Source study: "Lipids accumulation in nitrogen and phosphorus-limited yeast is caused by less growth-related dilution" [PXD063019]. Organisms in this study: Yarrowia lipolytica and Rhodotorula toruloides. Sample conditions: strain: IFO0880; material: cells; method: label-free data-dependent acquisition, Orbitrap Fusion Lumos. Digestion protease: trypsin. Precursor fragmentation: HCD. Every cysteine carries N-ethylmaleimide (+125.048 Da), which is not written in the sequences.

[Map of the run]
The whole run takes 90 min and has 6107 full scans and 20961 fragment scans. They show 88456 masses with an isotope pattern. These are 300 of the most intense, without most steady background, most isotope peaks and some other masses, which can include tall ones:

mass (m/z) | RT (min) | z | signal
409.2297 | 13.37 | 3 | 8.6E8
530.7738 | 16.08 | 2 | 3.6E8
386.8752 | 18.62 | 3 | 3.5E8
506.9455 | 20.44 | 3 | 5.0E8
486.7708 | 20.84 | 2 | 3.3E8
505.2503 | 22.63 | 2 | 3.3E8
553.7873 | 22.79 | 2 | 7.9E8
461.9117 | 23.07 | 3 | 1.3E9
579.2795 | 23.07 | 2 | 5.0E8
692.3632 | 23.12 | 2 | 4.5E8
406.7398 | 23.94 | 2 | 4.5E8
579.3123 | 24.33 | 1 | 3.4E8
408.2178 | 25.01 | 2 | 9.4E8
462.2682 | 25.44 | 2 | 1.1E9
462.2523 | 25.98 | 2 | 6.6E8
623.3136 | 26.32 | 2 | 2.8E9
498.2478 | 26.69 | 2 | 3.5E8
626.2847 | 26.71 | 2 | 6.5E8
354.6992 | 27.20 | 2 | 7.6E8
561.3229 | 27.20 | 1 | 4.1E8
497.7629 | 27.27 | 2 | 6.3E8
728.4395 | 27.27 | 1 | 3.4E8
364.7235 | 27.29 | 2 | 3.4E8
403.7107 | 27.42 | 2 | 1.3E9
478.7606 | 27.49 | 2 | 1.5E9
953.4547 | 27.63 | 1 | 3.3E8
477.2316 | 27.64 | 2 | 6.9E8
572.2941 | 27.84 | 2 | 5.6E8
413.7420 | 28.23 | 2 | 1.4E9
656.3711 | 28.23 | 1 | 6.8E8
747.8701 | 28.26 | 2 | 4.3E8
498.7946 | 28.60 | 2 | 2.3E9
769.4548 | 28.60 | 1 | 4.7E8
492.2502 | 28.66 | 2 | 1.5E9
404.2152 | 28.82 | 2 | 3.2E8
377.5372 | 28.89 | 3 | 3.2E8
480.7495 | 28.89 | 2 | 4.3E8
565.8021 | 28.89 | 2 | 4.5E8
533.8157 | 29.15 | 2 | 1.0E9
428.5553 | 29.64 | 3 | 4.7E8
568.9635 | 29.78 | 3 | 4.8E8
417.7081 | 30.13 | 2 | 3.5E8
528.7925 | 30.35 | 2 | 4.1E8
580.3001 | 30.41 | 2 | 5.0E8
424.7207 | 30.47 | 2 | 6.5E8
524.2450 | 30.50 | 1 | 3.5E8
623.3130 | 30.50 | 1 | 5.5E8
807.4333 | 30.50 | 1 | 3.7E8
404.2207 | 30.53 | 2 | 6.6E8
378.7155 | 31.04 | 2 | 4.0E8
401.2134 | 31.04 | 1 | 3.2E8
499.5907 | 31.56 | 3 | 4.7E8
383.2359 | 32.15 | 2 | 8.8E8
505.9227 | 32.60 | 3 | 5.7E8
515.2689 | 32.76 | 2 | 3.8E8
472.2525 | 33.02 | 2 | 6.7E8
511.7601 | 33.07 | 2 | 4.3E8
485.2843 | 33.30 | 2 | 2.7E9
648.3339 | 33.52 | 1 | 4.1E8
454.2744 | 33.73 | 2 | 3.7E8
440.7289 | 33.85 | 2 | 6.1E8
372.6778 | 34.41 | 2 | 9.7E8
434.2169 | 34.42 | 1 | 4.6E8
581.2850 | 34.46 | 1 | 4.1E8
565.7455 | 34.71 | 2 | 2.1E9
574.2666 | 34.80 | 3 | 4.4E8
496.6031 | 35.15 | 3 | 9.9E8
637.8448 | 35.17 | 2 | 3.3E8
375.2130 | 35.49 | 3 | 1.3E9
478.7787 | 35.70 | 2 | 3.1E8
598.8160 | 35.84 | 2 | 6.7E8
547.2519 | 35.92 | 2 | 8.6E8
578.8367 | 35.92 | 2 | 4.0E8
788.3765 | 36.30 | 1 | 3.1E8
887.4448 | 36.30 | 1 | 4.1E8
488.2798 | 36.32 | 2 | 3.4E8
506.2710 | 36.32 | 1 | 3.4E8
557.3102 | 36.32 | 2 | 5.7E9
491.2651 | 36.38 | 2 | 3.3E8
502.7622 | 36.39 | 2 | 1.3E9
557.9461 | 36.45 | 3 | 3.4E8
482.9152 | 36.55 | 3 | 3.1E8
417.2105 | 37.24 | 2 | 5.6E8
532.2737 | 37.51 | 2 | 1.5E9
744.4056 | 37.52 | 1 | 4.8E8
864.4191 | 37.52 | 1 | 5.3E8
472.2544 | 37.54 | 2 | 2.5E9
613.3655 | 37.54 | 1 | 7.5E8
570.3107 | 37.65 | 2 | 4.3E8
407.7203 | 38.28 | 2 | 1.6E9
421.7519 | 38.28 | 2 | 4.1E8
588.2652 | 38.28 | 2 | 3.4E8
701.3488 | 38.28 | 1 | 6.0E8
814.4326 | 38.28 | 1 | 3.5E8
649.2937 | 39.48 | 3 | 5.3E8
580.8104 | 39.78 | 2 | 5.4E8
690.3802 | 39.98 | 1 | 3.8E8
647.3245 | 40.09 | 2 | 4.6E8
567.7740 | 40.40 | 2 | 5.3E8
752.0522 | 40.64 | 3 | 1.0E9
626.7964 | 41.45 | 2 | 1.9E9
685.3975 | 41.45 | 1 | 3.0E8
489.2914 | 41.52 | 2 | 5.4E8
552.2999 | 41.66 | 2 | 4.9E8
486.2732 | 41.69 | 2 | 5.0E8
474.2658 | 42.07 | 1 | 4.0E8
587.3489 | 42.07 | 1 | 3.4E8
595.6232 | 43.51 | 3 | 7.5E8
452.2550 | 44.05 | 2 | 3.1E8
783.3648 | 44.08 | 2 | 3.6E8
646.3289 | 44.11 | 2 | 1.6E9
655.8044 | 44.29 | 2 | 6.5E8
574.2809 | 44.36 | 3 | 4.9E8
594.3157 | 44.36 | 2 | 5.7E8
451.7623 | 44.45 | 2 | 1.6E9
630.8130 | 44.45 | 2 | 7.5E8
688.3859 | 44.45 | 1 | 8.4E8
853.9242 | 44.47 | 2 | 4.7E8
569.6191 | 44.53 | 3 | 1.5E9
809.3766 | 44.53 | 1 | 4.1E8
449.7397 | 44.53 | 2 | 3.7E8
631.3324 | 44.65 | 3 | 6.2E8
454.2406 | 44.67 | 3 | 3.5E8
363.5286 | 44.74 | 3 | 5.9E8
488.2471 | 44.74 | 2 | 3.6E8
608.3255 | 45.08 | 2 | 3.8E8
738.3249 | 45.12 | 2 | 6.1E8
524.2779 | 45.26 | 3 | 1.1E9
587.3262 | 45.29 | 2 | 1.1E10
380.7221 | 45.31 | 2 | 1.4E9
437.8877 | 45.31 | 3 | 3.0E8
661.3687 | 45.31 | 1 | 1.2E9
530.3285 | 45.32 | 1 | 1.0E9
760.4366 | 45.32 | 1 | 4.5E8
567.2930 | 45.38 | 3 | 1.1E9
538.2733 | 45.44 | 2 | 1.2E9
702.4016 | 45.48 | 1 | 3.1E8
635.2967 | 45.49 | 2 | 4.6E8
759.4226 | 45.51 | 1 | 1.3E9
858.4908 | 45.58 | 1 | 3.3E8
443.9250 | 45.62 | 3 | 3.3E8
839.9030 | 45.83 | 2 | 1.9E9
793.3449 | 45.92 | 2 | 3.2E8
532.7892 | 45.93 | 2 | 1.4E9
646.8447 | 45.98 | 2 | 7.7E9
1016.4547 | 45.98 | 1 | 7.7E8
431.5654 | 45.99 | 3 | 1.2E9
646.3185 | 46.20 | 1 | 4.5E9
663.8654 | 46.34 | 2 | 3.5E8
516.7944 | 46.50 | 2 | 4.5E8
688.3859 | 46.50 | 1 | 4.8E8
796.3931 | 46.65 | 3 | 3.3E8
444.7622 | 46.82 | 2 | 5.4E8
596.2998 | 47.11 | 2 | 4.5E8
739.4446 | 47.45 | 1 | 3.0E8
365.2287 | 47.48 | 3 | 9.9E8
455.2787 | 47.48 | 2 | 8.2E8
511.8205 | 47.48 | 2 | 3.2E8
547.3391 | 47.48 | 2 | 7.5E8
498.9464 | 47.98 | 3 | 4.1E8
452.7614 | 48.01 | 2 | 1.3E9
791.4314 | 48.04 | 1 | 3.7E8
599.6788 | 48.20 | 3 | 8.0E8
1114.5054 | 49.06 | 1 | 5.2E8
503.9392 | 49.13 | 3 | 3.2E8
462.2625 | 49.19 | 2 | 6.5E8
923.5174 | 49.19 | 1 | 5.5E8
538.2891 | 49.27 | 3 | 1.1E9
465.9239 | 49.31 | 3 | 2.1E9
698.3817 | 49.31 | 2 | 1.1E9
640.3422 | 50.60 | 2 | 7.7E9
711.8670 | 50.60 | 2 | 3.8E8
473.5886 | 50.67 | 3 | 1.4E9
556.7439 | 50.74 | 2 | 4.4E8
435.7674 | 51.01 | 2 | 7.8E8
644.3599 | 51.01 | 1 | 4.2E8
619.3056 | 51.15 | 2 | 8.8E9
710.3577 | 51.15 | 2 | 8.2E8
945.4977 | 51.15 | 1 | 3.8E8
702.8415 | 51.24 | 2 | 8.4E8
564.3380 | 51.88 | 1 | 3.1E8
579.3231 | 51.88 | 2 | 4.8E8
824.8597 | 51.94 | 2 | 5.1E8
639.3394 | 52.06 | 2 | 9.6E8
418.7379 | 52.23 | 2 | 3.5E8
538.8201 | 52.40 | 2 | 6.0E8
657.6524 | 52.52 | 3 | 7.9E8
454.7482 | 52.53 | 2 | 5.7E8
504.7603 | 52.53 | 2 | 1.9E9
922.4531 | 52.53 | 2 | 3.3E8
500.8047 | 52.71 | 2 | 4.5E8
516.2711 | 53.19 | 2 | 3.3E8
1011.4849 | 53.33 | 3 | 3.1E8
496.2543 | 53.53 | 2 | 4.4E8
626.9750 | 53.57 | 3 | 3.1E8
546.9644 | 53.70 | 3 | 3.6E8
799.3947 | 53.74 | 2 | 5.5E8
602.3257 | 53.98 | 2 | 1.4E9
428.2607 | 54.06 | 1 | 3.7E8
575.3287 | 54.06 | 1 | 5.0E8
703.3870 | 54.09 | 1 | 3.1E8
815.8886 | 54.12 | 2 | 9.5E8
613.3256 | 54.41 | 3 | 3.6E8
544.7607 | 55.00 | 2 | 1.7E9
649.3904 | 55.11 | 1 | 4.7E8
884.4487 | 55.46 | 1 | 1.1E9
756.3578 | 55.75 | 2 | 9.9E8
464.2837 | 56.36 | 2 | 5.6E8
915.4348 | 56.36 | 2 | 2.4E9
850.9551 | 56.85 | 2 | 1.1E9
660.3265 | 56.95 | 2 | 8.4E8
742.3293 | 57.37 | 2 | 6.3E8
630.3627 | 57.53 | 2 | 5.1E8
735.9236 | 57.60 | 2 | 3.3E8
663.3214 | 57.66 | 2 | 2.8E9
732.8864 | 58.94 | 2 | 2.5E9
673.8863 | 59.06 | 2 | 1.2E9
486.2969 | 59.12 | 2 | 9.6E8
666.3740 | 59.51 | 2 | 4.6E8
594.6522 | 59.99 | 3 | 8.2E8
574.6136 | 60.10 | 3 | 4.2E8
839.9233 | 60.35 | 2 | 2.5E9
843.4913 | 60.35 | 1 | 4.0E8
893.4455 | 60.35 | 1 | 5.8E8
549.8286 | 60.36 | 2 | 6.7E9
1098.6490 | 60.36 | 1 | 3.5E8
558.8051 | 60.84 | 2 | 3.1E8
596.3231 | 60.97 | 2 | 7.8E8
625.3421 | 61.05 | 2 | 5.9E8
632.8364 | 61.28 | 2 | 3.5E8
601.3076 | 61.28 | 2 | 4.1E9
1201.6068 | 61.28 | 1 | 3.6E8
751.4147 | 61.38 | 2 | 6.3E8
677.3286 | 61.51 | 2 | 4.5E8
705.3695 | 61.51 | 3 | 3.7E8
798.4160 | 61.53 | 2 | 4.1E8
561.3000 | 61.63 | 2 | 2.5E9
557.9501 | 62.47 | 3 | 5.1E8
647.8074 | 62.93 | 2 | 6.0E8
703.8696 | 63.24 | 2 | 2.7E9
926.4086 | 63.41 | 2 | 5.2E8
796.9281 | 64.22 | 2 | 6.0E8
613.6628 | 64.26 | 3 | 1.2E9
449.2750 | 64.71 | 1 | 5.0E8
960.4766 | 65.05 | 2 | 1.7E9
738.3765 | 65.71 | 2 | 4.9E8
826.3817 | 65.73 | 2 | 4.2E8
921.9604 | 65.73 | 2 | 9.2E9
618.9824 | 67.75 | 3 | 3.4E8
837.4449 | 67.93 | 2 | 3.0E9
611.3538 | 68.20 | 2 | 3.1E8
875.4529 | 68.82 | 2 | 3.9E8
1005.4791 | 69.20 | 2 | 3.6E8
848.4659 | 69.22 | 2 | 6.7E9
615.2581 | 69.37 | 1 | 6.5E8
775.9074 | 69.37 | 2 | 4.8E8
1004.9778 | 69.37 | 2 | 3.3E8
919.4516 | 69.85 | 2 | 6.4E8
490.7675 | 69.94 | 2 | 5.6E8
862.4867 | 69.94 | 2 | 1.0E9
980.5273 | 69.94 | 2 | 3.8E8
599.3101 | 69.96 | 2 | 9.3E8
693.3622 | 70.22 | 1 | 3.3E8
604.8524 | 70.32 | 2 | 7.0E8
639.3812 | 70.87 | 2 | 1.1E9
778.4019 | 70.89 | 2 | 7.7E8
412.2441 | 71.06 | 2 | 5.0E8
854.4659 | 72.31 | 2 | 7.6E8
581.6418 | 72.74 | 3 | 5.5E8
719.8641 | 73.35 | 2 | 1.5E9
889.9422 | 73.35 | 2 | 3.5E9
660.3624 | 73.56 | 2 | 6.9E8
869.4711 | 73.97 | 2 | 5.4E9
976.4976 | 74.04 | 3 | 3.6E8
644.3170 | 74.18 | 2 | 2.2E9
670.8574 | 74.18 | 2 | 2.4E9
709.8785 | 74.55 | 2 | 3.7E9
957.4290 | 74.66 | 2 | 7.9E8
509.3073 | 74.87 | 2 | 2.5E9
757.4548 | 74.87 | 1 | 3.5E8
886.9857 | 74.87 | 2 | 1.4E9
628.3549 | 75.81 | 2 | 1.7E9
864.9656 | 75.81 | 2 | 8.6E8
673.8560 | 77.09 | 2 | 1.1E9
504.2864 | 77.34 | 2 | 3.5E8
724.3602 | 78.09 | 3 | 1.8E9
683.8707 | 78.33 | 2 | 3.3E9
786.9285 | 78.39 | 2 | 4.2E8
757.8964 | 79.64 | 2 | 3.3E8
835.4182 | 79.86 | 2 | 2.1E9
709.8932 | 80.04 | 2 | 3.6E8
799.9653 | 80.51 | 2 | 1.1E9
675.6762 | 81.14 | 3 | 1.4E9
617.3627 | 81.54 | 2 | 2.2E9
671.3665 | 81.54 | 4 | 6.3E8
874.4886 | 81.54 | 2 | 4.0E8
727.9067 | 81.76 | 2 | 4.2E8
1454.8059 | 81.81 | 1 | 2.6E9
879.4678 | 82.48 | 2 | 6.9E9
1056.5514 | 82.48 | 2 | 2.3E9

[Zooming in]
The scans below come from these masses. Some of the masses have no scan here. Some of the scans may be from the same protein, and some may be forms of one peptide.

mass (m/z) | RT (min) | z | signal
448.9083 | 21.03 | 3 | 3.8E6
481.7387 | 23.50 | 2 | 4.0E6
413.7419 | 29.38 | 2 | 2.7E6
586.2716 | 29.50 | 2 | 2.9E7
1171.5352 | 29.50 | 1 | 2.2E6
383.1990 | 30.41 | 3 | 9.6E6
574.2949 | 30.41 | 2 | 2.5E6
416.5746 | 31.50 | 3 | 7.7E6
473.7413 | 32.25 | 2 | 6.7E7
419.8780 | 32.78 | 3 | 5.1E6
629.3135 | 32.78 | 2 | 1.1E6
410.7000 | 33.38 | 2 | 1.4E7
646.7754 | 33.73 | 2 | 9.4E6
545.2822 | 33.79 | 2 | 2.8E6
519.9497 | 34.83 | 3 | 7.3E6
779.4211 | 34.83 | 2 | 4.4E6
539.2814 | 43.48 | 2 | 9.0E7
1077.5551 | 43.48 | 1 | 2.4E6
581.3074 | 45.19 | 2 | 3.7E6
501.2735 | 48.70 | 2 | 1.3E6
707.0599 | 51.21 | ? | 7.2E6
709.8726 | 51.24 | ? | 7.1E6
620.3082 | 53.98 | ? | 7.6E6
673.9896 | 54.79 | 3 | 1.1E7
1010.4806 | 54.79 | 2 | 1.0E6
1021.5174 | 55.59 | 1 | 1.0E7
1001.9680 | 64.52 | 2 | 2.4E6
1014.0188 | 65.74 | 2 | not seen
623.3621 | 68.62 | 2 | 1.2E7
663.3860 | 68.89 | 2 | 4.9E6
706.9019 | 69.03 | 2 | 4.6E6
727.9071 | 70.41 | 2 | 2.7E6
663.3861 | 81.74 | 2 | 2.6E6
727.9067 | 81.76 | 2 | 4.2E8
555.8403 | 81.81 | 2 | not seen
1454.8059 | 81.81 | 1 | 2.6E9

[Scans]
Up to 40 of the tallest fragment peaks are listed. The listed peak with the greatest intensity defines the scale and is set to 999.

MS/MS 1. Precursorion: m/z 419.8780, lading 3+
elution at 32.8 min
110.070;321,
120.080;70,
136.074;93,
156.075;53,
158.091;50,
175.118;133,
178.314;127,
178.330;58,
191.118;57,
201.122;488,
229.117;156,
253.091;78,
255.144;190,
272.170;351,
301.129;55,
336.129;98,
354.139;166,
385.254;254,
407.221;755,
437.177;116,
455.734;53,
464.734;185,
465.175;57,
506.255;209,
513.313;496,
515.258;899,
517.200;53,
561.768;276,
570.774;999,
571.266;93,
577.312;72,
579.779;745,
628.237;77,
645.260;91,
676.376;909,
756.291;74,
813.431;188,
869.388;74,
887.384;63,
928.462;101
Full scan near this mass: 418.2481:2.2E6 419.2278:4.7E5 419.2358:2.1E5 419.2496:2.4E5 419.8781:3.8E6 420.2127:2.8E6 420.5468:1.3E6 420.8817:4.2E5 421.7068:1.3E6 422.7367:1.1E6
Best candidate: VETN[Deamidated]HYQLPR 0.99
From: BY PROTMAP: gi|472586077|gb|EMS23619.1| aspartate aminotransferase [Rhodosporidium toruloides NP11] (FGENESH: predicted gene_1.151, A0A0K3C775)
What each peak is: {"175.118": "y1", "272.170": "y2", "385.254": "y3", "513.313": "y4", "676.376": "y5", "813.431": "y6", "407.221": "y6++", "928.462": "y7", "464.734": "y7++", "515.258": "y8++", "579.779": "y9++", "229.117": "b2", "158.091": "y1-NH3", "255.144": "y2-NH3", "506.255": "y8-H2O++", "570.774": "y9-H2O++", "571.266": "y9-NH3++", "201.122": "a2", "253.091": "int N[Deamidated]H", "301.129": "int HY", "336.129": "int TN[Deamidated]H-H2O", "354.139": "int TN[Deamidated]H", "517.200": "int TN[Deamidated]HY", "110.070": "imm. H", "136.074": "imm. Y"}

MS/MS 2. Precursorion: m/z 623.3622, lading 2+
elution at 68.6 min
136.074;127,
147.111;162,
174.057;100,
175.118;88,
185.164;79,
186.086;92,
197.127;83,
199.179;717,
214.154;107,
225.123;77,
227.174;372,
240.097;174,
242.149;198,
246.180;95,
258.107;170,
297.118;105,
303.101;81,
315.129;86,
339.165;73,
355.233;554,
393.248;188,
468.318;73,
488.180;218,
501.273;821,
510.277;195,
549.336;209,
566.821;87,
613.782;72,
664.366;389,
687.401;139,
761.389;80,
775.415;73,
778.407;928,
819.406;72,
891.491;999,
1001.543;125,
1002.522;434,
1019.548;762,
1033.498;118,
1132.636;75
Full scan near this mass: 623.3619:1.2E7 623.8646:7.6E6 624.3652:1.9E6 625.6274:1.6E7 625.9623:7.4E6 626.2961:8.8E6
Best candidate: LLQINN[Deamidated]GVFVK 0.99
From: RHTO0S09e06502g1_1 (RHTO0S_09e06502g, A0A061BCB1)
What each peak is: {"147.111": "y1", "246.180": "y2", "393.248": "y3", "549.336": "y5", "664.366": "y6", "778.407": "y7", "891.491": "y8", "1019.548": "y9", "510.277": "y9++", "1132.636": "y10", "566.821": "y10++", "227.174": "b2", "355.233": "b3", "468.318": "b4", "761.389": "y7-NH3", "1002.522": "y9-NH3", "199.179": "a2", "214.154": "int LQ-CO", "242.149": "int LQ"}

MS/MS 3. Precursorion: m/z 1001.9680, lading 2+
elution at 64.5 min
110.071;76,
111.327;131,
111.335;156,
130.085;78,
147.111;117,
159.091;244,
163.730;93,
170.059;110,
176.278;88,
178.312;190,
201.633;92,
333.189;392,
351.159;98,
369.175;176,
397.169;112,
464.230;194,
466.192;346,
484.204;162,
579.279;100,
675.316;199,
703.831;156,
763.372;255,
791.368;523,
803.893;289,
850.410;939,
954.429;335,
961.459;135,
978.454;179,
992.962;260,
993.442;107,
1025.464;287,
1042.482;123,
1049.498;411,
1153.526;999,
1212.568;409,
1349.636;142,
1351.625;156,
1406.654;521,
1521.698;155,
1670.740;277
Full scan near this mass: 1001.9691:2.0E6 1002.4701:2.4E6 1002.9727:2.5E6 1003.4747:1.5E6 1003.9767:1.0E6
Best candidate: [Gln->pyro-Glu]-QGEVSLGHYAQPTSTMWK 0.99
From: BY PROTMAP: gi|472586460|gb|EMS23988.1| ubiquitin-conjugating enzyme E2 Q [Rhodosporidium toruloides NP11] gi|647397451|emb|CDR40455.1| RHTO0S05e03730g1_1 [Rhodosporidium toruloides] (FGENESH: predicted gene_6.390, A0A0K3CGA7)
What each peak is: {"147.111": "y1", "333.189": "y2", "464.230": "y3", "850.410": "y7", "978.454": "y8", "1049.498": "y9", "1212.568": "y10", "1349.636": "y11", "675.316": "y11++", "1406.654": "y12", "703.831": "y12++", "803.893": "y14++", "397.169": "b4", "484.204": "b5", "791.368": "b8", "954.429": "b9", "1025.464": "b10", "1153.526": "b11", "1351.625": "b13", "1670.740": "b16", "130.085": "y1-NH3", "961.459": "y8-NH3", "466.192": "b5-H2O", "579.279": "b6-H2O", "1521.698": "b15-H2O", "369.175": "a4", "763.372": "a8", "992.962": "precursor-H2O++", "993.442": "precursor-NH3++", "110.071": "imm. H", "159.091": "imm. W"}

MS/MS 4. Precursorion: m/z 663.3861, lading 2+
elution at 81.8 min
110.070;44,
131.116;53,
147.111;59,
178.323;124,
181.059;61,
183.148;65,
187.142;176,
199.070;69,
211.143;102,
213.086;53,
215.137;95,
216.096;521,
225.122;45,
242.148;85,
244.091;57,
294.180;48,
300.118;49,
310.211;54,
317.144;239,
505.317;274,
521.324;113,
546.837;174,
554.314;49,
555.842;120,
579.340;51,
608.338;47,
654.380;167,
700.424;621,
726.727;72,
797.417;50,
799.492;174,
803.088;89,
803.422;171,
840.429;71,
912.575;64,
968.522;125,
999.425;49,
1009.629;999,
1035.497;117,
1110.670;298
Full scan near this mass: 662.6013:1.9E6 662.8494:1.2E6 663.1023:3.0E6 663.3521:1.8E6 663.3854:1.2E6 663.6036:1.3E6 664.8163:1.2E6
Best candidate: SQTPLVPETLLK 0.99
From: RHTO0S09e06502g1_1 (RHTO0S_09e06502g, A0A061BCB1)
What each peak is: {"147.111": "y1", "700.424": "y6", "799.492": "y7", "912.575": "y8", "1009.629": "y9", "505.317": "y9++", "1110.670": "y10", "555.842": "y10++", "216.096": "b2", "317.144": "b3", "546.837": "y10-H2O++", "199.070": "b2-NH3", "300.118": "b3-NH3", "608.338": "b6-H2O", "654.380": "precursor-H2O++", "183.148": "int PL-CO", "187.142": "int TL-CO", "211.143": "int PL", "215.137": "int TL", "310.211": "int PLV", "554.314": "int PETLL"}

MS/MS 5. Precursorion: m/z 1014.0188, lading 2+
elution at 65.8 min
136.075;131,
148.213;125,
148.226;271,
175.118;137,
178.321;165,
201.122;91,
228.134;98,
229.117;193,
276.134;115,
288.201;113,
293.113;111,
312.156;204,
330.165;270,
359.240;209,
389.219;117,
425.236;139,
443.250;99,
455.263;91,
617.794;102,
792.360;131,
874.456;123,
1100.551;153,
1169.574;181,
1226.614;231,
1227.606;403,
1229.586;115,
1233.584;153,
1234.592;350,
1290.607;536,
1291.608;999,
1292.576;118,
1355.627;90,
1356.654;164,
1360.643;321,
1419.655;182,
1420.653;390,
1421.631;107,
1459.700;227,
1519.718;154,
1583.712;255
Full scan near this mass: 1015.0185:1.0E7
Best candidate: LNVQLVMENQALQQENR 0.90
From: Uncharacterized protein (Rt10032_c09g3917, A0A511KHQ2)
What each peak is: {"175.118": "y1", "1100.551": "y9", "1229.586": "y10", "1360.643": "y11", "1459.700": "y12", "228.134": "b2", "455.263": "b4"}
Probable co-eluting peptide: VETLYEGPM[Oxidation]DDESAIAIR, 2+, precursor 1012.98. Ions: b2 229.117, y2 288.201, b3 330.165, y3 359.240, b4 443.250, y11 1233.584, y12 1290.607

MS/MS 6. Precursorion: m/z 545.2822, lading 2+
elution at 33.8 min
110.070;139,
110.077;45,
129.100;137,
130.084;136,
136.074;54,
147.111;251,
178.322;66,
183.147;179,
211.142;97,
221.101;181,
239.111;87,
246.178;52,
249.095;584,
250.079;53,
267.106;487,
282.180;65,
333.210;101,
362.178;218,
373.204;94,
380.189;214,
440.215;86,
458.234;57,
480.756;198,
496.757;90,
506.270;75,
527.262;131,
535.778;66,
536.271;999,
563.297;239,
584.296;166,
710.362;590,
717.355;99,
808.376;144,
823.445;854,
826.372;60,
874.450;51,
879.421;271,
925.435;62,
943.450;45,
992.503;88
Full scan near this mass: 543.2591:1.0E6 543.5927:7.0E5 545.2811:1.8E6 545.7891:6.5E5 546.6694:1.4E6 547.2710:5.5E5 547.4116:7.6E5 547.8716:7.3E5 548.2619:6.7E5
Best candidate: EHLFTESVK 0.99
From: BY PROTMAP: gi|472586460|gb|EMS23988.1| ubiquitin-conjugating enzyme E2 Q [Rhodosporidium toruloides NP11] gi|647397451|emb|CDR40455.1| RHTO0S05e03730g1_1 [Rhodosporidium toruloides] (FGENESH: predicted gene_6.390, A0A0K3CGA7)
What each peak is: {"147.111": "y1", "246.178": "y2", "333.210": "y3", "563.297": "y5", "710.362": "y6", "823.445": "y7", "480.756": "y8++", "267.106": "b2", "380.189": "b3", "943.450": "b8", "129.100": "y1-H2O", "130.084": "y1-NH3", "249.095": "b2-H2O", "362.178": "b3-H2O", "826.372": "b7-H2O", "925.435": "b8-H2O", "239.111": "a2", "536.271": "precursor-H2O++", "110.070": "imm. H"}

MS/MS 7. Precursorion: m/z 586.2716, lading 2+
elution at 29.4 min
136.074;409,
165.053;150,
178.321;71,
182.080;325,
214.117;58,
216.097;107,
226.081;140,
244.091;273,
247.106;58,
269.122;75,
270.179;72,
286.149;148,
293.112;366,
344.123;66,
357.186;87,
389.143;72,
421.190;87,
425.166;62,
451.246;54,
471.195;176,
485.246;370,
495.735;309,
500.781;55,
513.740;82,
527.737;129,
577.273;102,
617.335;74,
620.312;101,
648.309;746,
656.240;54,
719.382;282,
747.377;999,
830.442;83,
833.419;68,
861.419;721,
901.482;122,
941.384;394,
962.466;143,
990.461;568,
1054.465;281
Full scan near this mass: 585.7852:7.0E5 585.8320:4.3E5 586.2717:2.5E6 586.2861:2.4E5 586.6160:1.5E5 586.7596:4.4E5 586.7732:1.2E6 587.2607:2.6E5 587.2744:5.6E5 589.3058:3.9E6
Best candidate: RAEQYVNEY 0.98
From: RHTO0S09e06502g1_1 (RHTO0S_09e06502g, A0A061BCB1)
What each peak is: {"182.080": "y1", "425.166": "y3", "357.186": "b3", "485.246": "b4", "648.309": "b5", "747.377": "b6", "861.419": "b7", "990.461": "b8", "495.735": "b8++", "293.112": "y2-H2O", "620.312": "a5", "719.382": "a6", "833.419": "a7", "962.466": "a8", "214.117": "int VN", "216.097": "int NE-CO", "226.081": "int NE-H2O", "244.091": "int NE", "136.074": "imm. Y"}

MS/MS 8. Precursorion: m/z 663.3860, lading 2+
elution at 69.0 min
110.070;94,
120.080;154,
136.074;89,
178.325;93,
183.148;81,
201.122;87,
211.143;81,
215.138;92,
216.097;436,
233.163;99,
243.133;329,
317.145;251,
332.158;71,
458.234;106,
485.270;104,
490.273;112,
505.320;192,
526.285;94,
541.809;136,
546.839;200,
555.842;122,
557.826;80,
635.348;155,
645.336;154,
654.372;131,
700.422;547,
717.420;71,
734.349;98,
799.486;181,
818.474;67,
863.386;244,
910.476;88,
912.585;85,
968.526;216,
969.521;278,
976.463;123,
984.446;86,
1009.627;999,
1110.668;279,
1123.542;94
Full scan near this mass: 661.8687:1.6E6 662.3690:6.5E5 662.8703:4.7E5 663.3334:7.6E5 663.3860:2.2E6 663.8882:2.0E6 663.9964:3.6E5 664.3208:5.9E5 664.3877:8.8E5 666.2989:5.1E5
Same precursor as scan 4, but 13 min earlier. Recurring here: scan 4's b3, y6, y7, y8, y9, y9++, y10 and y10++.
Best candidate: SQTPLVPETLLK 0.90
From: RHTO0S09e06502g1_1 (RHTO0S_09e06502g, A0A061BCB1)
What each peak is: {"700.422": "y6", "799.486": "y7", "912.585": "y8", "1009.627": "y9", "505.320": "y9++", "1110.668": "y10", "555.842": "y10++", "216.097": "b2", "317.145": "b3", "546.839": "y10-H2O++", "654.372": "precursor-H2O++", "183.148": "int PL-CO", "211.143": "int PL", "215.138": "int TL"}

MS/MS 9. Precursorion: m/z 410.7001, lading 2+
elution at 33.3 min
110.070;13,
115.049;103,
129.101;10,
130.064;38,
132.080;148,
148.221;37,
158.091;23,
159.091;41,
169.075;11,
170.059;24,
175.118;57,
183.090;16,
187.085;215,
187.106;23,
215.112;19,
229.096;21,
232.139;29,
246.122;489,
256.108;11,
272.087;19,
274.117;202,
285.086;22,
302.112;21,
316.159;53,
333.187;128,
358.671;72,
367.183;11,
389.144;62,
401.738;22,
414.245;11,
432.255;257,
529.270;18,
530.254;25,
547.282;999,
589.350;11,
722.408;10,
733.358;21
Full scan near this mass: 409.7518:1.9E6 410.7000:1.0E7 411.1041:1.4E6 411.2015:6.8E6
Best candidate: SWDVTGR 0.99
From: 26S proteasome subunit RPN7-domain containing protein (FGENESH: predicted gene_17.28, A0A0K3CNX9)
What each peak is: {"175.118": "y1", "232.139": "y2", "333.187": "y3", "432.255": "y4", "547.282": "y5", "733.358": "y6", "367.183": "y6++", "274.117": "b2", "389.144": "b3", "158.091": "y1-NH3", "215.112": "y2-NH3", "316.159": "y3-NH3", "414.245": "y4-H2O", "529.270": "y5-H2O", "530.254": "y5-NH3", "358.671": "y6-NH3++", "256.108": "b2-H2O", "246.122": "a2", "302.112": "int WD", "159.091": "imm. W"}

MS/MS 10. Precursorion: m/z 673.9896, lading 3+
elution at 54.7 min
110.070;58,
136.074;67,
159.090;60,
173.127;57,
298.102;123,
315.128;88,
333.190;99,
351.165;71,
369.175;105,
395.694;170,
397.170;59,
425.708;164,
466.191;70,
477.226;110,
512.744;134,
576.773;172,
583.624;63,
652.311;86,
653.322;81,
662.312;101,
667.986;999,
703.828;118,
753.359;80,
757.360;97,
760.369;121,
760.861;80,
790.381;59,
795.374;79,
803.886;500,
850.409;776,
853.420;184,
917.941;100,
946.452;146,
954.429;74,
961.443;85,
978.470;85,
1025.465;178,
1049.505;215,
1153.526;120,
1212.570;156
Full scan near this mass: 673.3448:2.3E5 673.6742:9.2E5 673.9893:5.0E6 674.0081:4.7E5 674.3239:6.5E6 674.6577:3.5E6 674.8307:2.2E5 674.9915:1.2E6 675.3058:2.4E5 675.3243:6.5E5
Compared with scan 3, the neutral mass is about 17.03 Da heavier. The peaks in common include scan 3's y2, y7, y8, y9, y10, y12++ and y14++.
Best candidate: QGEVSLGHYAQPTSTMWK 0.99
From: BY PROTMAP: gi|472586460|gb|EMS23988.1| ubiquitin-conjugating enzyme E2 Q [Rhodosporidium toruloides NP11] gi|647397451|emb|CDR40455.1| RHTO0S05e03730g1_1 [Rhodosporidium toruloides] (FGENESH: predicted gene_6.390, A0A0K3CGA7)
What each peak is: {"333.190": "y2", "652.311": "y5", "753.359": "y6", "850.409": "y7", "425.708": "y7++", "978.470": "y8", "1049.505": "y9", "1212.570": "y10", "703.828": "y12++", "760.369": "y13++", "803.886": "y14++", "853.420": "y15++", "917.941": "y16++", "946.452": "y17++", "315.128": "b3", "961.443": "y8-NH3", "795.374": "y14-NH3++", "298.102": "b3-NH3", "397.170": "b4-NH3", "653.322": "b7-H2O", "790.381": "b8-H2O", "395.694": "b8-H2O++", "954.429": "b9-NH3", "477.226": "b9-H2O++", "1025.465": "b10-NH3", "512.744": "b10-H2O++", "1153.526": "b11-NH3", "576.773": "b11-H2O++", "667.986": "precursor-H2O+++", "110.070": "imm. H", "136.074": "imm. Y", "159.090": "imm. W"}

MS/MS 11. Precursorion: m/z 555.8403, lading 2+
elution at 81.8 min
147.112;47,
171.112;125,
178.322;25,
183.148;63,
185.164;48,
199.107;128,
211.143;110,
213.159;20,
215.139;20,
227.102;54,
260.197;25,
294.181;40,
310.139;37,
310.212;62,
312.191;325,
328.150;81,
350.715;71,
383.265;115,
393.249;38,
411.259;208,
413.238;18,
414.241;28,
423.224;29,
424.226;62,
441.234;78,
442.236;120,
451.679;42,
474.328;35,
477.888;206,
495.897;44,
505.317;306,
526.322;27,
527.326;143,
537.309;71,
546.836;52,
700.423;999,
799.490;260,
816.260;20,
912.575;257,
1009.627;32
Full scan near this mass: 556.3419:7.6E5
Against scan 8, this peptide measures about 215.09 Da lighter. Recurring here: scan 8's y6, y7, y8, y9 and y9++.
Best candidate: TPLVPETLLK 0.99
From: RHTO0S09e06502g1_1 (RHTO0S_09e06502g, A0A061BCB1)
What each peak is: {"147.112": "y1", "260.197": "y2", "474.328": "y4", "700.423": "y6", "350.715": "y6++", "799.490": "y7", "912.575": "y8", "1009.627": "y9", "505.317": "y9++", "199.107": "b2", "312.191": "b3", "411.259": "b4", "294.181": "b3-H2O", "393.249": "b4-H2O", "171.112": "a2", "383.265": "a4", "546.836": "precursor-H2O++", "183.148": "int PL-CO", "185.164": "int LV-CO", "211.143": "int PL", "213.159": "int LV", "215.139": "int TL", "227.102": "int PE", "310.139": "int PET-H2O", "310.212": "int PLV", "328.150": "int PET", "441.234": "int PETL"}

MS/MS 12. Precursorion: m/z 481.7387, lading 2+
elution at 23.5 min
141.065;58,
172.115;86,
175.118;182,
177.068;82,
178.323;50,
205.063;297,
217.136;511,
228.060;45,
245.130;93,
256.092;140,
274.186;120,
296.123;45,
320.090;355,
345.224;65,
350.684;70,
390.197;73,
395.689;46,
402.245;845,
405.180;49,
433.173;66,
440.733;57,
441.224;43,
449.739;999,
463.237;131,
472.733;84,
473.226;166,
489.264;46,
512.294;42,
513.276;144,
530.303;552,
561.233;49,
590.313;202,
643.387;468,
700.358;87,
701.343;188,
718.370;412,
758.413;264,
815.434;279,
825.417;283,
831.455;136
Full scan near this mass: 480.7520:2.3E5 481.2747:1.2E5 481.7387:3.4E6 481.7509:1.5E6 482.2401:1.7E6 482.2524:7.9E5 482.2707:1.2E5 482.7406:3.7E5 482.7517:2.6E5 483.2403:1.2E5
Best candidate: M[Oxidation]GDLQGAVR 0.99
From: 26S proteasome subunit RPN7-domain containing protein (FGENESH: predicted gene_17.28, A0A0K3CNX9)
What each peak is: {"175.118": "y1", "274.186": "y2", "345.224": "y3", "402.245": "y4", "530.303": "y5", "643.387": "y6", "758.413": "y7", "815.434": "y8", "205.063": "b2", "320.090": "b3", "433.173": "b4", "561.233": "b5", "513.276": "y5-NH3", "141.065": "b2-CH4SO", "256.092": "b3-CH4SO", "177.068": "a2", "405.180": "a4", "449.739": "precursor-CH4SO++", "472.733": "precursor-H2O++", "473.226": "precursor-NH3++"}
Probable co-eluting peptide: MLQTVNEK, 2+, precursor 481.75. Ions: b2 245.130, y3 390.197, y4 489.264, y5 590.313, y6 718.370, y7 831.455

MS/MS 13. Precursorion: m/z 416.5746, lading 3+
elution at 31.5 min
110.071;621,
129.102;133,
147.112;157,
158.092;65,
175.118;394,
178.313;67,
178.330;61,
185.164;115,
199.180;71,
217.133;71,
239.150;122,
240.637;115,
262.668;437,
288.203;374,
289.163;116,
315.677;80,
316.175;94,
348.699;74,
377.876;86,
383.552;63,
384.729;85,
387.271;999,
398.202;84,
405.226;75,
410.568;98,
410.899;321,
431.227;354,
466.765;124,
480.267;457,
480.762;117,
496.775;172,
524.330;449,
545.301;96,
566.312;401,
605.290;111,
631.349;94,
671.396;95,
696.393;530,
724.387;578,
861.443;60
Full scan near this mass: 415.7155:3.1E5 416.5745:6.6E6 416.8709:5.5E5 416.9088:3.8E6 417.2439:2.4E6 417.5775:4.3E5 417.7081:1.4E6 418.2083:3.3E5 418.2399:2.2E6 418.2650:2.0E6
Best candidate: VRAH[Oxidation]PFHVIR 0.75; another sequence or form 0.25
From: Uncharacterized protein (FGENESH: predicted gene_2.205, A0A0K3C9G5), if the peptide is right
What each peak is: {"175.118": "y1", "288.203": "y2", "387.271": "y3", "524.330": "y4", "262.668": "y4++", "671.396": "y5", "384.729": "y6++", "496.775": "y8++", "383.552": "y9+++", "480.267": "b4", "240.637": "b4++", "289.163": "b5++", "724.387": "b6", "861.443": "b7", "431.227": "b7++", "480.762": "b8++", "158.092": "y1-NH3", "566.312": "y9-NH3++", "239.150": "b2-NH3", "696.393": "a6", "410.568": "precursor-H2O+++", "410.899": "precursor-NH3+++", "110.071": "imm. H"}

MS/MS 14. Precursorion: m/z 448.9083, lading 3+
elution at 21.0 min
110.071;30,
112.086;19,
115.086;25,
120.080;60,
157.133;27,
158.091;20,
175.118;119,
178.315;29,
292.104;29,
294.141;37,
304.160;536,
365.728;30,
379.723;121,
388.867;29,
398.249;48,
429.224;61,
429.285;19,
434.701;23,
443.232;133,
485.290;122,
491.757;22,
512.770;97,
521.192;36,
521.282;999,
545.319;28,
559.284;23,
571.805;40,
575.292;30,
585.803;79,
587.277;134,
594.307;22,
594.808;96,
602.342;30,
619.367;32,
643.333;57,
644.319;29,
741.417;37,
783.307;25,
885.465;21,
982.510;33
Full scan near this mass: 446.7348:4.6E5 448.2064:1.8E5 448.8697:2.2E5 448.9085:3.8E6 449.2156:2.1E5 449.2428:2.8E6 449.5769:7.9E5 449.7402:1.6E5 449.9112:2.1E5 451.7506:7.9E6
Best candidate: RAVAFGRPADER 0.99
From: RHTO0S02e16028g1_1 (RHTO0S_02e16028g, A0A061AK75)
What each peak is: {"175.118": "y1", "304.160": "y2", "587.277": "y5", "294.141": "y5++", "559.284": "y10++", "594.808": "y11++", "398.249": "b4", "545.319": "b5", "602.342": "b6", "379.723": "b7++", "521.282": "b10++", "585.803": "b11++", "158.091": "y1-NH3", "741.417": "b7-NH3", "512.770": "b10-NH3++", "443.232": "precursor-NH3+++", "112.086": "imm. R-NH3", "120.080": "imm. F"}

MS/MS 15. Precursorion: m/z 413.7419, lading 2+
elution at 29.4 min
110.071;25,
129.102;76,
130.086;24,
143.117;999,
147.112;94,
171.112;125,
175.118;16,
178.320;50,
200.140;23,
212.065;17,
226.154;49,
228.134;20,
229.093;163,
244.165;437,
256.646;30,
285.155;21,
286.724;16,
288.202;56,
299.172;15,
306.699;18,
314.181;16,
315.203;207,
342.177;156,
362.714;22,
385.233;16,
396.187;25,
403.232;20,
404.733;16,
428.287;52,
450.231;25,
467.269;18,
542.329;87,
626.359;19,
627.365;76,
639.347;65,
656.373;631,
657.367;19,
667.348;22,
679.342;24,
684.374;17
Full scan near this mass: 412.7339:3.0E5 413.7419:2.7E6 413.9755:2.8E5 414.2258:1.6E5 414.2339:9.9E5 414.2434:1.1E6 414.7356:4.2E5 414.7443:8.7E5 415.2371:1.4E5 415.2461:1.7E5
Best candidate: GINNIAPK 0.99
From: RHTO0S09e06502g1_1 (RHTO0S_09e06502g, A0A061BCB1)
What each peak is: {"147.112": "y1", "244.165": "y2", "315.203": "y3", "428.287": "y4", "542.329": "y5", "656.373": "y6", "385.233": "y7++", "171.112": "b2", "285.155": "b3", "129.102": "y1-H2O", "130.086": "y1-NH3", "226.154": "y2-H2O", "639.347": "y6-NH3", "143.117": "a2", "404.733": "precursor-H2O++", "200.140": "int IN-CO", "228.134": "int IN", "229.093": "int NN", "299.172": "int NIA", "342.177": "int INN"}

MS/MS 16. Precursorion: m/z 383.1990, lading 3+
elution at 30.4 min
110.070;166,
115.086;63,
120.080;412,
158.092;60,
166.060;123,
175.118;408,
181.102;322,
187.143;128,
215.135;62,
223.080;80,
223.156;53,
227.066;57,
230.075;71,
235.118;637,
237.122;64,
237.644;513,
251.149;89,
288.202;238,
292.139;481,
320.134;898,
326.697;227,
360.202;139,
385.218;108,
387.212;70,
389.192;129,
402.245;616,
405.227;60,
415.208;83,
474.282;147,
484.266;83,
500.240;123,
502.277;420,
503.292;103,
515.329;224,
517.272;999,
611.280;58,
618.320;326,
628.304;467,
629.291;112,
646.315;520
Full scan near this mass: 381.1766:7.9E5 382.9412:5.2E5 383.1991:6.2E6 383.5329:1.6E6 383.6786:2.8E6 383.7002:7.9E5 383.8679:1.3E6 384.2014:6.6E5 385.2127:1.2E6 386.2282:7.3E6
Best candidate: PHGPLEDNLR 0.99
From: Uncharacterized protein (FGENESH: predicted gene_2.205, A0A0K3C9G5)
What each peak is: {"175.118": "y1", "288.202": "y2", "402.245": "y3", "517.272": "y4", "646.315": "y5", "235.118": "b2", "292.139": "b3", "389.192": "b4", "502.277": "b5", "158.092": "y1-NH3", "385.218": "y3-NH3", "500.240": "y4-NH3", "628.304": "y5-H2O", "629.291": "y5-NH3", "484.266": "b5-H2O", "474.282": "a5", "230.075": "int DN", "405.227": "int HGPL", "110.070": "imm. H"}

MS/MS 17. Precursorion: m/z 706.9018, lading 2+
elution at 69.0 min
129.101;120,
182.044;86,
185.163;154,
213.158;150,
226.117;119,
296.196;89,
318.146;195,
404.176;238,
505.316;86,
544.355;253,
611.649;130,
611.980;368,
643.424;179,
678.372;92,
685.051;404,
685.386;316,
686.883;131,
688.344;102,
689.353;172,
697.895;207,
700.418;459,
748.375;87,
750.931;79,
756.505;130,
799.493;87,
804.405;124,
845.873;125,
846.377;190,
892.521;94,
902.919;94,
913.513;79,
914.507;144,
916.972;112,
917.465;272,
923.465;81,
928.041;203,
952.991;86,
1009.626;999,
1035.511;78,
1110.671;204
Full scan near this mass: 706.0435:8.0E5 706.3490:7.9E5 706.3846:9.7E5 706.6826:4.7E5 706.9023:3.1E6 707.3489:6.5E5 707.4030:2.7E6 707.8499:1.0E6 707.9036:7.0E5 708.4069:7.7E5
Compared with scan 4, the neutral mass is about 87.03 Da heavier. Recurring here: that scan's y6, y7, y9, y9++ and y10. Shifted by that mass: that scan's b3 to 404.176 (b4 here).
Best candidate: SSQTPLVPETLLK 0.90
From: RHTO0S09e06502g1_1 (RHTO0S_09e06502g, A0A061BCB1)
What each peak is: {"700.418": "y6", "799.493": "y7", "1009.626": "y9", "505.316": "y9++", "1110.671": "y10", "404.176": "b4", "129.101": "y1-H2O", "697.895": "precursor-H2O++"}

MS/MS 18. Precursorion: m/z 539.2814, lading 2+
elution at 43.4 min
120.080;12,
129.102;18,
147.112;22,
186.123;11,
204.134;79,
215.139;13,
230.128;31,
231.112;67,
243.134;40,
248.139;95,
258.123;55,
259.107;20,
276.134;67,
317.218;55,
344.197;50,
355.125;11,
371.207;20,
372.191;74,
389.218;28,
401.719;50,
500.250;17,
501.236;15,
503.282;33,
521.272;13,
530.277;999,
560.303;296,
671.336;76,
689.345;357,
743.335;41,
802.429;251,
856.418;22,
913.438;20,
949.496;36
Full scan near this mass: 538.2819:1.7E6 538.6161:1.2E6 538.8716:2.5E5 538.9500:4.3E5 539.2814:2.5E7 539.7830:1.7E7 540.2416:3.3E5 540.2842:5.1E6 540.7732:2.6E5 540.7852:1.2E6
Best candidate: QFIEGGELGK 0.99
From: RHTO0S09e06502g1_1 (RHTO0S_09e06502g, A0A061BCB1)
What each peak is: {"147.112": "y1", "204.134": "y2", "317.218": "y3", "503.282": "y5", "560.303": "y6", "689.345": "y7", "802.429": "y8", "401.719": "y8++", "949.496": "y9", "276.134": "b2", "389.218": "b3", "129.102": "y1-H2O", "186.123": "y2-H2O", "671.336": "y7-H2O", "258.123": "b2-H2O", "259.107": "b2-NH3", "371.207": "b3-H2O", "372.191": "b3-NH3", "500.250": "b4-H2O", "501.236": "b4-NH3", "743.335": "b7-H2O", "856.418": "b8-H2O", "913.438": "b9-H2O", "248.139": "a2", "530.277": "precursor-H2O++", "215.139": "int IE-CO", "243.134": "int IE", "120.080": "imm. F"}

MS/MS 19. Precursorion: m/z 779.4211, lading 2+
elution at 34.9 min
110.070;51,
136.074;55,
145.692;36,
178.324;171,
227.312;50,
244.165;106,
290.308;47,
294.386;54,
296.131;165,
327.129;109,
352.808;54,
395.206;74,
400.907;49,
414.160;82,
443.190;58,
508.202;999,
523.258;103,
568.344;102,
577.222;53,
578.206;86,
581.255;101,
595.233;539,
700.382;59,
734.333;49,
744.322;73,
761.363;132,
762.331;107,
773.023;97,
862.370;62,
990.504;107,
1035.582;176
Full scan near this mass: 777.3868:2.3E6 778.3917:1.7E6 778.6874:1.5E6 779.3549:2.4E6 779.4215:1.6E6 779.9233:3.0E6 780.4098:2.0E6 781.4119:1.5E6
Best candidate: SAHVQPEAAVPVQPK 0.90
From: Uncharacterized protein (AAT19DRAFT_12952, A0A2T0AD53)
What each peak is: {"244.165": "y2", "568.344": "y5", "1035.582": "y10", "700.382": "y13++", "296.131": "b3", "395.206": "b4", "523.258": "b5", "990.504": "b10", "110.070": "imm. H"}

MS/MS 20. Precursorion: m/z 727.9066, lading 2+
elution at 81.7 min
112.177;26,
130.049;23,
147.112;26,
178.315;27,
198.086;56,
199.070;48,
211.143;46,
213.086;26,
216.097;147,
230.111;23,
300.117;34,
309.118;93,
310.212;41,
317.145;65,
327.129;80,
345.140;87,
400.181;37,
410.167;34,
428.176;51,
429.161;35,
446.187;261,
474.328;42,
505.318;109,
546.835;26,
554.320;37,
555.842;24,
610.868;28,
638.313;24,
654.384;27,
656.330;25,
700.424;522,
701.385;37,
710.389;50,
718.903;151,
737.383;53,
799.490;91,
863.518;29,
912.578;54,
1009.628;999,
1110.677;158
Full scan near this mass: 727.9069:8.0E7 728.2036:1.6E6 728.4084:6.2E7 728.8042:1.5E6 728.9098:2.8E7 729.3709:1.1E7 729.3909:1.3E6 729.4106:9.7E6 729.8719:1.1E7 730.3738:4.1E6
Against scan 17, this peptide measures about 42.01 Da heavier. Recurring here: that scan's y6, y7, y9, y9++ and y10. Moved by the same mass: scan 17's b4 to 446.187.
Best candidate: [Acetyl]-SSQTPLVPETLLK 0.99
From: RHTO0S09e06502g1_1 (RHTO0S_09e06502g, A0A061BCB1)
What each peak is: {"147.112": "y1", "474.328": "y4", "700.424": "y6", "799.490": "y7", "912.578": "y8", "1009.628": "y9", "505.318": "y9++", "1110.677": "y10", "555.842": "y10++", "130.049": "b1", "345.140": "b3", "446.187": "b4", "656.330": "b6", "546.835": "y10-H2O++", "610.868": "y11-H2O++", "654.384": "y12-H2O++", "199.070": "b2-H2O", "327.129": "b3-H2O", "428.176": "b4-H2O", "429.161": "b4-NH3", "638.313": "b6-H2O", "737.383": "b7-H2O", "317.145": "a3", "718.903": "precursor-H2O++", "198.086": "int SQ-H2O", "211.143": "int PL", "216.097": "int SQ", "230.111": "int QT", "310.212": "int PLV", "554.320": "int PETLL"}

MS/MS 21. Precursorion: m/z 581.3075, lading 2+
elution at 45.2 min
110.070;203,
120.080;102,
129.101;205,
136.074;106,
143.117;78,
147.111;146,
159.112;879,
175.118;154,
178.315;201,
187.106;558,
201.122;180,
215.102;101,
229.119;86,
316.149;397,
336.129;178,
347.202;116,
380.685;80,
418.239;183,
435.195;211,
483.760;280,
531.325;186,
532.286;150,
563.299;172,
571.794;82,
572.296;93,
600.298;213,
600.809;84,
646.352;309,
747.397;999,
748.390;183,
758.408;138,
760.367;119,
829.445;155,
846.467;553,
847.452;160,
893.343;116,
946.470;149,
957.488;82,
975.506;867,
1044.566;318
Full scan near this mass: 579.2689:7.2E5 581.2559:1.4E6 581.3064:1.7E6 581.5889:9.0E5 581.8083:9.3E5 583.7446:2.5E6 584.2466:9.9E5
Best candidate: SVEVTDLATAR 0.99
From: FGENESH: predicted gene_7.204 protein (FGENESH: predicted gene_7.204, A0A0K3CG96)
What each peak is: {"175.118": "y1", "347.202": "y3", "418.239": "y4", "531.325": "y5", "646.352": "y6", "747.397": "y7", "846.467": "y8", "975.506": "y9", "187.106": "b2", "316.149": "b3", "829.445": "y8-NH3", "957.488": "y9-H2O", "159.112": "a2", "572.296": "precursor-H2O++", "201.122": "int VT", "229.119": "int VE"}

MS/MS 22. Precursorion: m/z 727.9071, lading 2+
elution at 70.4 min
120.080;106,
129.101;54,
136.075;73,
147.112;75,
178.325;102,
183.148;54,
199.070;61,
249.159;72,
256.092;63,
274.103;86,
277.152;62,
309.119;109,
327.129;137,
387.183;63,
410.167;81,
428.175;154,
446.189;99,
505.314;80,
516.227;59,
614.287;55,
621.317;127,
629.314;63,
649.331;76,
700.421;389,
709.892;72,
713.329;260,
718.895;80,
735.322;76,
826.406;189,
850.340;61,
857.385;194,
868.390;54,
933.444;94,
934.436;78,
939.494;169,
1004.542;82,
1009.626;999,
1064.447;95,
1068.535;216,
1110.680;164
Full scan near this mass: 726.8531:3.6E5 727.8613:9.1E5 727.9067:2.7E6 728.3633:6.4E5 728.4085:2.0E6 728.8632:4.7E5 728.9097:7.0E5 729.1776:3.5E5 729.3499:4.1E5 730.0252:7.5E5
The same precursor as scan 20, but 11 min earlier. The peaks in common include that scan's b4, y1, y6, y9, y9++ and y10.
Best candidate: [Acetyl]-SSQTPLVPETLLK 0.90
From: RHTO0S09e06502g1_1 (RHTO0S_09e06502g, A0A061BCB1)
What each peak is: {"147.112": "y1", "700.421": "y6", "1009.626": "y9", "505.314": "y9++", "1110.680": "y10", "446.189": "b4", "129.101": "y1-H2O", "199.070": "b2-H2O", "327.129": "b3-H2O", "428.175": "b4-H2O", "718.895": "precursor-H2O++"}

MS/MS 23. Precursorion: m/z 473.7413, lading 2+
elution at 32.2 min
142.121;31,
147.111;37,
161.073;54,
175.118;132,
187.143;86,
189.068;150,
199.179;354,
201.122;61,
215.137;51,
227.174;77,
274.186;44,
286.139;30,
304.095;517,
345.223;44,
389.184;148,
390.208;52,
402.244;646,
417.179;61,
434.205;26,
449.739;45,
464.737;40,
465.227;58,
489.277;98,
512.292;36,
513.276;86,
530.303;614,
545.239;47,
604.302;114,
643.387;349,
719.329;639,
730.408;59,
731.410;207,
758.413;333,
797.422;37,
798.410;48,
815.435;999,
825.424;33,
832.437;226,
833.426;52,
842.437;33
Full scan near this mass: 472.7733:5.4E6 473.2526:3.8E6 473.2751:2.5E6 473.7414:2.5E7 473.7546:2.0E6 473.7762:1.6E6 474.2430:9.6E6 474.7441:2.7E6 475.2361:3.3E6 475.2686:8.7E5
Relative to scan 12, this peptide measures about 15.99 Da lighter. Shared peaks include scan 12's y1, y2, y3, y4, y5, y6, y7 and y8. Moved by the same mass: that scan's b2 to 189.068, b3 to 304.095, b4 to 417.179, b5 to 545.239.
Best candidate: MGDLQGAVR 0.99
From: 26S proteasome subunit RPN7-domain containing protein (FGENESH: predicted gene_17.28, A0A0K3CNX9)
What each peak is: {"175.118": "y1", "274.186": "y2", "345.223": "y3", "402.244": "y4", "530.303": "y5", "643.387": "y6", "758.413": "y7", "815.435": "y8", "189.068": "b2", "304.095": "b3", "417.179": "b4", "545.239": "b5", "513.276": "y5-NH3", "797.422": "y8-H2O", "798.410": "y8-NH3", "161.073": "a2", "389.184": "a4", "464.737": "precursor-H2O++", "465.227": "precursor-NH3++", "286.139": "int GDL"}
Probable co-eluting peptide: LLDDVQSR, 2+, precursor 473.25. Ions: b2 227.174, y3 390.208, y4 489.277, y5 604.302, y6 719.329

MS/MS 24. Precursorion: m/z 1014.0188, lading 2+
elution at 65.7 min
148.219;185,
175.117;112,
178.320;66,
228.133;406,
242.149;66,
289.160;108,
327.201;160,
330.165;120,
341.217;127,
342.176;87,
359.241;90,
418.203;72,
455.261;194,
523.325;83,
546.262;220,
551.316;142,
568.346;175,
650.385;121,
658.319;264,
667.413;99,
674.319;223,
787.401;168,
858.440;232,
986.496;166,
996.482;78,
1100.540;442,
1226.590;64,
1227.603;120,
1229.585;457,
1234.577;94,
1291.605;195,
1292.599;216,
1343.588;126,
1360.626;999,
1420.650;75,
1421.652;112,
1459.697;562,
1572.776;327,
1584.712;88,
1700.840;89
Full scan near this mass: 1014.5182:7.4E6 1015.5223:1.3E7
The same precursor as scan 5 and at about the same time. The peaks in common include that scan's b2, b4, y1, y9, y10, y11 and y12.
Best candidate: LNVQLVMENQALQQENR 0.99
From: Uncharacterized protein (Rt10032_c09g3917, A0A511KHQ2)
What each peak is: {"175.117": "y1", "289.160": "y2", "418.203": "y3", "546.262": "y4", "674.319": "y5", "787.401": "y6", "858.440": "y7", "986.496": "y8", "1100.540": "y9", "1229.585": "y10", "1360.626": "y11", "1459.697": "y12", "1572.776": "y13", "1700.840": "y14", "228.133": "b2", "327.201": "b3", "455.261": "b4", "568.346": "b5", "667.413": "b6", "1343.588": "y11-NH3", "551.316": "b5-NH3", "650.385": "b6-NH3", "242.149": "int QL", "341.217": "int VQL", "342.176": "int NVQ"}

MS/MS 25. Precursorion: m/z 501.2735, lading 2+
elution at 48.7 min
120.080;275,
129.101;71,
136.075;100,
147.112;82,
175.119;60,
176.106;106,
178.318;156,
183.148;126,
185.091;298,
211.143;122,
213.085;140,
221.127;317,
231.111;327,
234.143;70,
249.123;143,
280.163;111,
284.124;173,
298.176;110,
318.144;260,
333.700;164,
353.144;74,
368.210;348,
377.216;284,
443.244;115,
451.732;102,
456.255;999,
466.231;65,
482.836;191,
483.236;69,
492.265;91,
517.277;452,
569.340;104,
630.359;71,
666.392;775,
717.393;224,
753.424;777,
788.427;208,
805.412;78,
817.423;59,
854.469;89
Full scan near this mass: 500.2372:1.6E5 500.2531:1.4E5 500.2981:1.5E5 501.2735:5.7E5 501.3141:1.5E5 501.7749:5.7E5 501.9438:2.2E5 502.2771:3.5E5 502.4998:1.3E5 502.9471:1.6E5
Best candidate: FTSPIPSPR 0.99
From: FGENESH: predicted gene_7.204 protein (FGENESH: predicted gene_7.204, A0A0K3CG96)
What each peak is: {"175.119": "y1", "456.255": "y4", "569.340": "y5", "666.392": "y6", "333.700": "y6++", "753.424": "y7", "377.216": "y7++", "854.469": "y8", "249.123": "b2", "368.210": "y7-H2O++", "231.111": "b2-H2O", "318.144": "b3-H2O", "221.127": "a2", "492.265": "precursor-H2O++", "183.148": "int PI-CO", "185.091": "int SP", "211.143": "int PI", "280.163": "int SPI-H2O", "298.176": "int SPI", "120.080": "imm. F"}
Probable co-eluting peptide: DPASIPWSK, 2+, precursor 500.76. Ions: y1 147.112, b2 213.085, y2 234.143, b3 284.124, y4 517.277, y5 630.359, y6 717.393, y7 788.427

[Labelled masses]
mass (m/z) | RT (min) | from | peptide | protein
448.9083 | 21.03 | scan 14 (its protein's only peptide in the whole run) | RAVAFGRPADER | RHTO0S02e16028g1_1 (A0A061AK75) (rests on one peptide)
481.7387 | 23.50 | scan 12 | M[Oxidation]GDLQGAVR | 26S proteasome subunit RPN7-domain containing protein (A0A0K3CNX9)
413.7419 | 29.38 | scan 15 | GINNIAPK | RHTO0S09e06502g1_1 (A0A061BCB1)
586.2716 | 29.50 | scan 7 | RAEQYVNEY | RHTO0S09e06502g1_1 (A0A061BCB1)
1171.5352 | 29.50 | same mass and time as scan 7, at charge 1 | RAEQYVNEY | RHTO0S09e06502g1_1 (A0A061BCB1)
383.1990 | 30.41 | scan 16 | PHGPLEDNLR | Uncharacterized protein (A0A0K3C9G5)
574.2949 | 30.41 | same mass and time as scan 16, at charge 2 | PHGPLEDNLR | Uncharacterized protein (A0A0K3C9G5)
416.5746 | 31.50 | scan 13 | VRAH[Oxidation]PFHVIR (uncertain) | Uncharacterized protein (A0A0K3C9G5), if the peptide is right
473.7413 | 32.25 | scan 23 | MGDLQGAVR | 26S proteasome subunit RPN7-domain containing protein (A0A0K3CNX9)
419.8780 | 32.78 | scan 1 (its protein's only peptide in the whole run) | VETN[Deamidated]HYQLPR | BY PROTMAP: gi|472586077|gb|EMS23619.1| aspartate aminotransferase [Rhodosporidium toruloides NP11] (A0A0K3C775) (rests on one peptide)
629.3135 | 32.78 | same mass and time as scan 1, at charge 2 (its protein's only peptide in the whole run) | VETN[Deamidated]HYQLPR | BY PROTMAP: gi|472586077|gb|EMS23619.1| aspartate aminotransferase [Rhodosporidium toruloides NP11] (A0A0K3C775) (rests on one peptide)
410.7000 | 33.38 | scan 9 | SWDVTGR | 26S proteasome subunit RPN7-domain containing protein (A0A0K3CNX9)
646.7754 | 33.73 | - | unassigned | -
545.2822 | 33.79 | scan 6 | EHLFTESVK | BY PROTMAP: gi|472586460|gb|EMS23988.1| ubiquitin-conjugating enzyme E2 Q [Rhodosporidium toruloides NP11] gi|647397451|emb|CDR40455.1| RHTO0S05e03730g1_1 [Rhodosporidium toruloides] (A0A0K3CGA7)
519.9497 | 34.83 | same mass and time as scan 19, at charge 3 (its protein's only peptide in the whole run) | SAHVQPEAAVPVQPK | Uncharacterized protein (A0A2T0AD53) (rests on one peptide)
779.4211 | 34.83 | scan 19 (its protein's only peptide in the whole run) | SAHVQPEAAVPVQPK | Uncharacterized protein (A0A2T0AD53) (rests on one peptide)
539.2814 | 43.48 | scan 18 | QFIEGGELGK | RHTO0S09e06502g1_1 (A0A061BCB1)
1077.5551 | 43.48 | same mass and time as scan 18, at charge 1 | QFIEGGELGK | RHTO0S09e06502g1_1 (A0A061BCB1)
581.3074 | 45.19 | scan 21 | SVEVTDLATAR | FGENESH: predicted gene_7.204 protein (A0A0K3CG96)
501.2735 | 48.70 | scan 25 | FTSPIPSPR | FGENESH: predicted gene_7.204 protein (A0A0K3CG96)
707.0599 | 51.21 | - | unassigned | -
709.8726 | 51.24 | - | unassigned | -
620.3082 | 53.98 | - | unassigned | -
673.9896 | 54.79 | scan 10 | QGEVSLGHYAQPTSTMWK | BY PROTMAP: gi|472586460|gb|EMS23988.1| ubiquitin-conjugating enzyme E2 Q [Rhodosporidium toruloides NP11] gi|647397451|emb|CDR40455.1| RHTO0S05e03730g1_1 [Rhodosporidium toruloides] (A0A0K3CGA7)
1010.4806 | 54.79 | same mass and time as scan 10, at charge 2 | QGEVSLGHYAQPTSTMWK | BY PROTMAP: gi|472586460|gb|EMS23988.1| ubiquitin-conjugating enzyme E2 Q [Rhodosporidium toruloides NP11] gi|647397451|emb|CDR40455.1| RHTO0S05e03730g1_1 [Rhodosporidium toruloides] (A0A0K3CGA7)
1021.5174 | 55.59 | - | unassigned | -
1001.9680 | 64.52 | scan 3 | [Gln->pyro-Glu]-QGEVSLGHYAQPTSTMWK | BY PROTMAP: gi|472586460|gb|EMS23988.1| ubiquitin-conjugating enzyme E2 Q [Rhodosporidium toruloides NP11] gi|647397451|emb|CDR40455.1| RHTO0S05e03730g1_1 [Rhodosporidium toruloides] (A0A0K3CGA7)
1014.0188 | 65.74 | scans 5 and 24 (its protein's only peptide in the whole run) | LNVQLVMENQALQQENR | Uncharacterized protein (A0A511KHQ2) (rests on one peptide)
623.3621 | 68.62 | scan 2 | LLQINN[Deamidated]GVFVK | RHTO0S09e06502g1_1 (A0A061BCB1)
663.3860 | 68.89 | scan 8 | SQTPLVPETLLK | RHTO0S09e06502g1_1 (A0A061BCB1)
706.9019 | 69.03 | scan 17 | SSQTPLVPETLLK | RHTO0S09e06502g1_1 (A0A061BCB1)
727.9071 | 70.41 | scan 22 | [Acetyl]-SSQTPLVPETLLK | RHTO0S09e06502g1_1 (A0A061BCB1)
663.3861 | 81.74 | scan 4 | SQTPLVPETLLK | RHTO0S09e06502g1_1 (A0A061BCB1)
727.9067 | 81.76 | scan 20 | [Acetyl]-SSQTPLVPETLLK | RHTO0S09e06502g1_1 (A0A061BCB1)
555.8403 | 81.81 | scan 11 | TPLVPETLLK | RHTO0S09e06502g1_1 (A0A061BCB1)
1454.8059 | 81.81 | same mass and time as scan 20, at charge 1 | [Acetyl]-SSQTPLVPETLLK | RHTO0S09e06502g1_1 (A0A061BCB1)

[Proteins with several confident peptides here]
- Scans 2, 4, 7, 8, 11, 15, 17, 18, 20 and 22: 7 peptides of RHTO0S09e06502g1_1 (RHTO0S_09e06502g, A0A061BCB1). These scans cover residues 2-14, 47-55, 91-98, 108-118 and 221-230 of its 243 residues.
- Scans 3, 6 and 10: 2 peptides of BY PROTMAP: gi|472586460|gb|EMS23988.1| ubiquitin-conjugating enzyme E2 Q [Rhodosporidium toruloides NP11] gi|647397451|emb|CDR40455.1| RHTO0S05e03730g1_1 [Rhodosporidium toruloides] (FGENESH: predicted gene_6.390, A0A0K3CGA7). These scans cover residues 703-711 and 765-782 of its 1141 residues.
- Scans 9, 12 and 23: 2 peptides of 26S proteasome subunit RPN7-domain containing protein (FGENESH: predicted gene_17.28, A0A0K3CNX9). These scans cover residues 32-38 and 163-171 of its 508 residues.
- Scans 21 and 25: 2 peptides of FGENESH: predicted gene_7.204 protein (FGENESH: predicted gene_7.204, A0A0K3CG96). These scans cover residues 1143-1151 and 1237-1247 of its 1474 residues.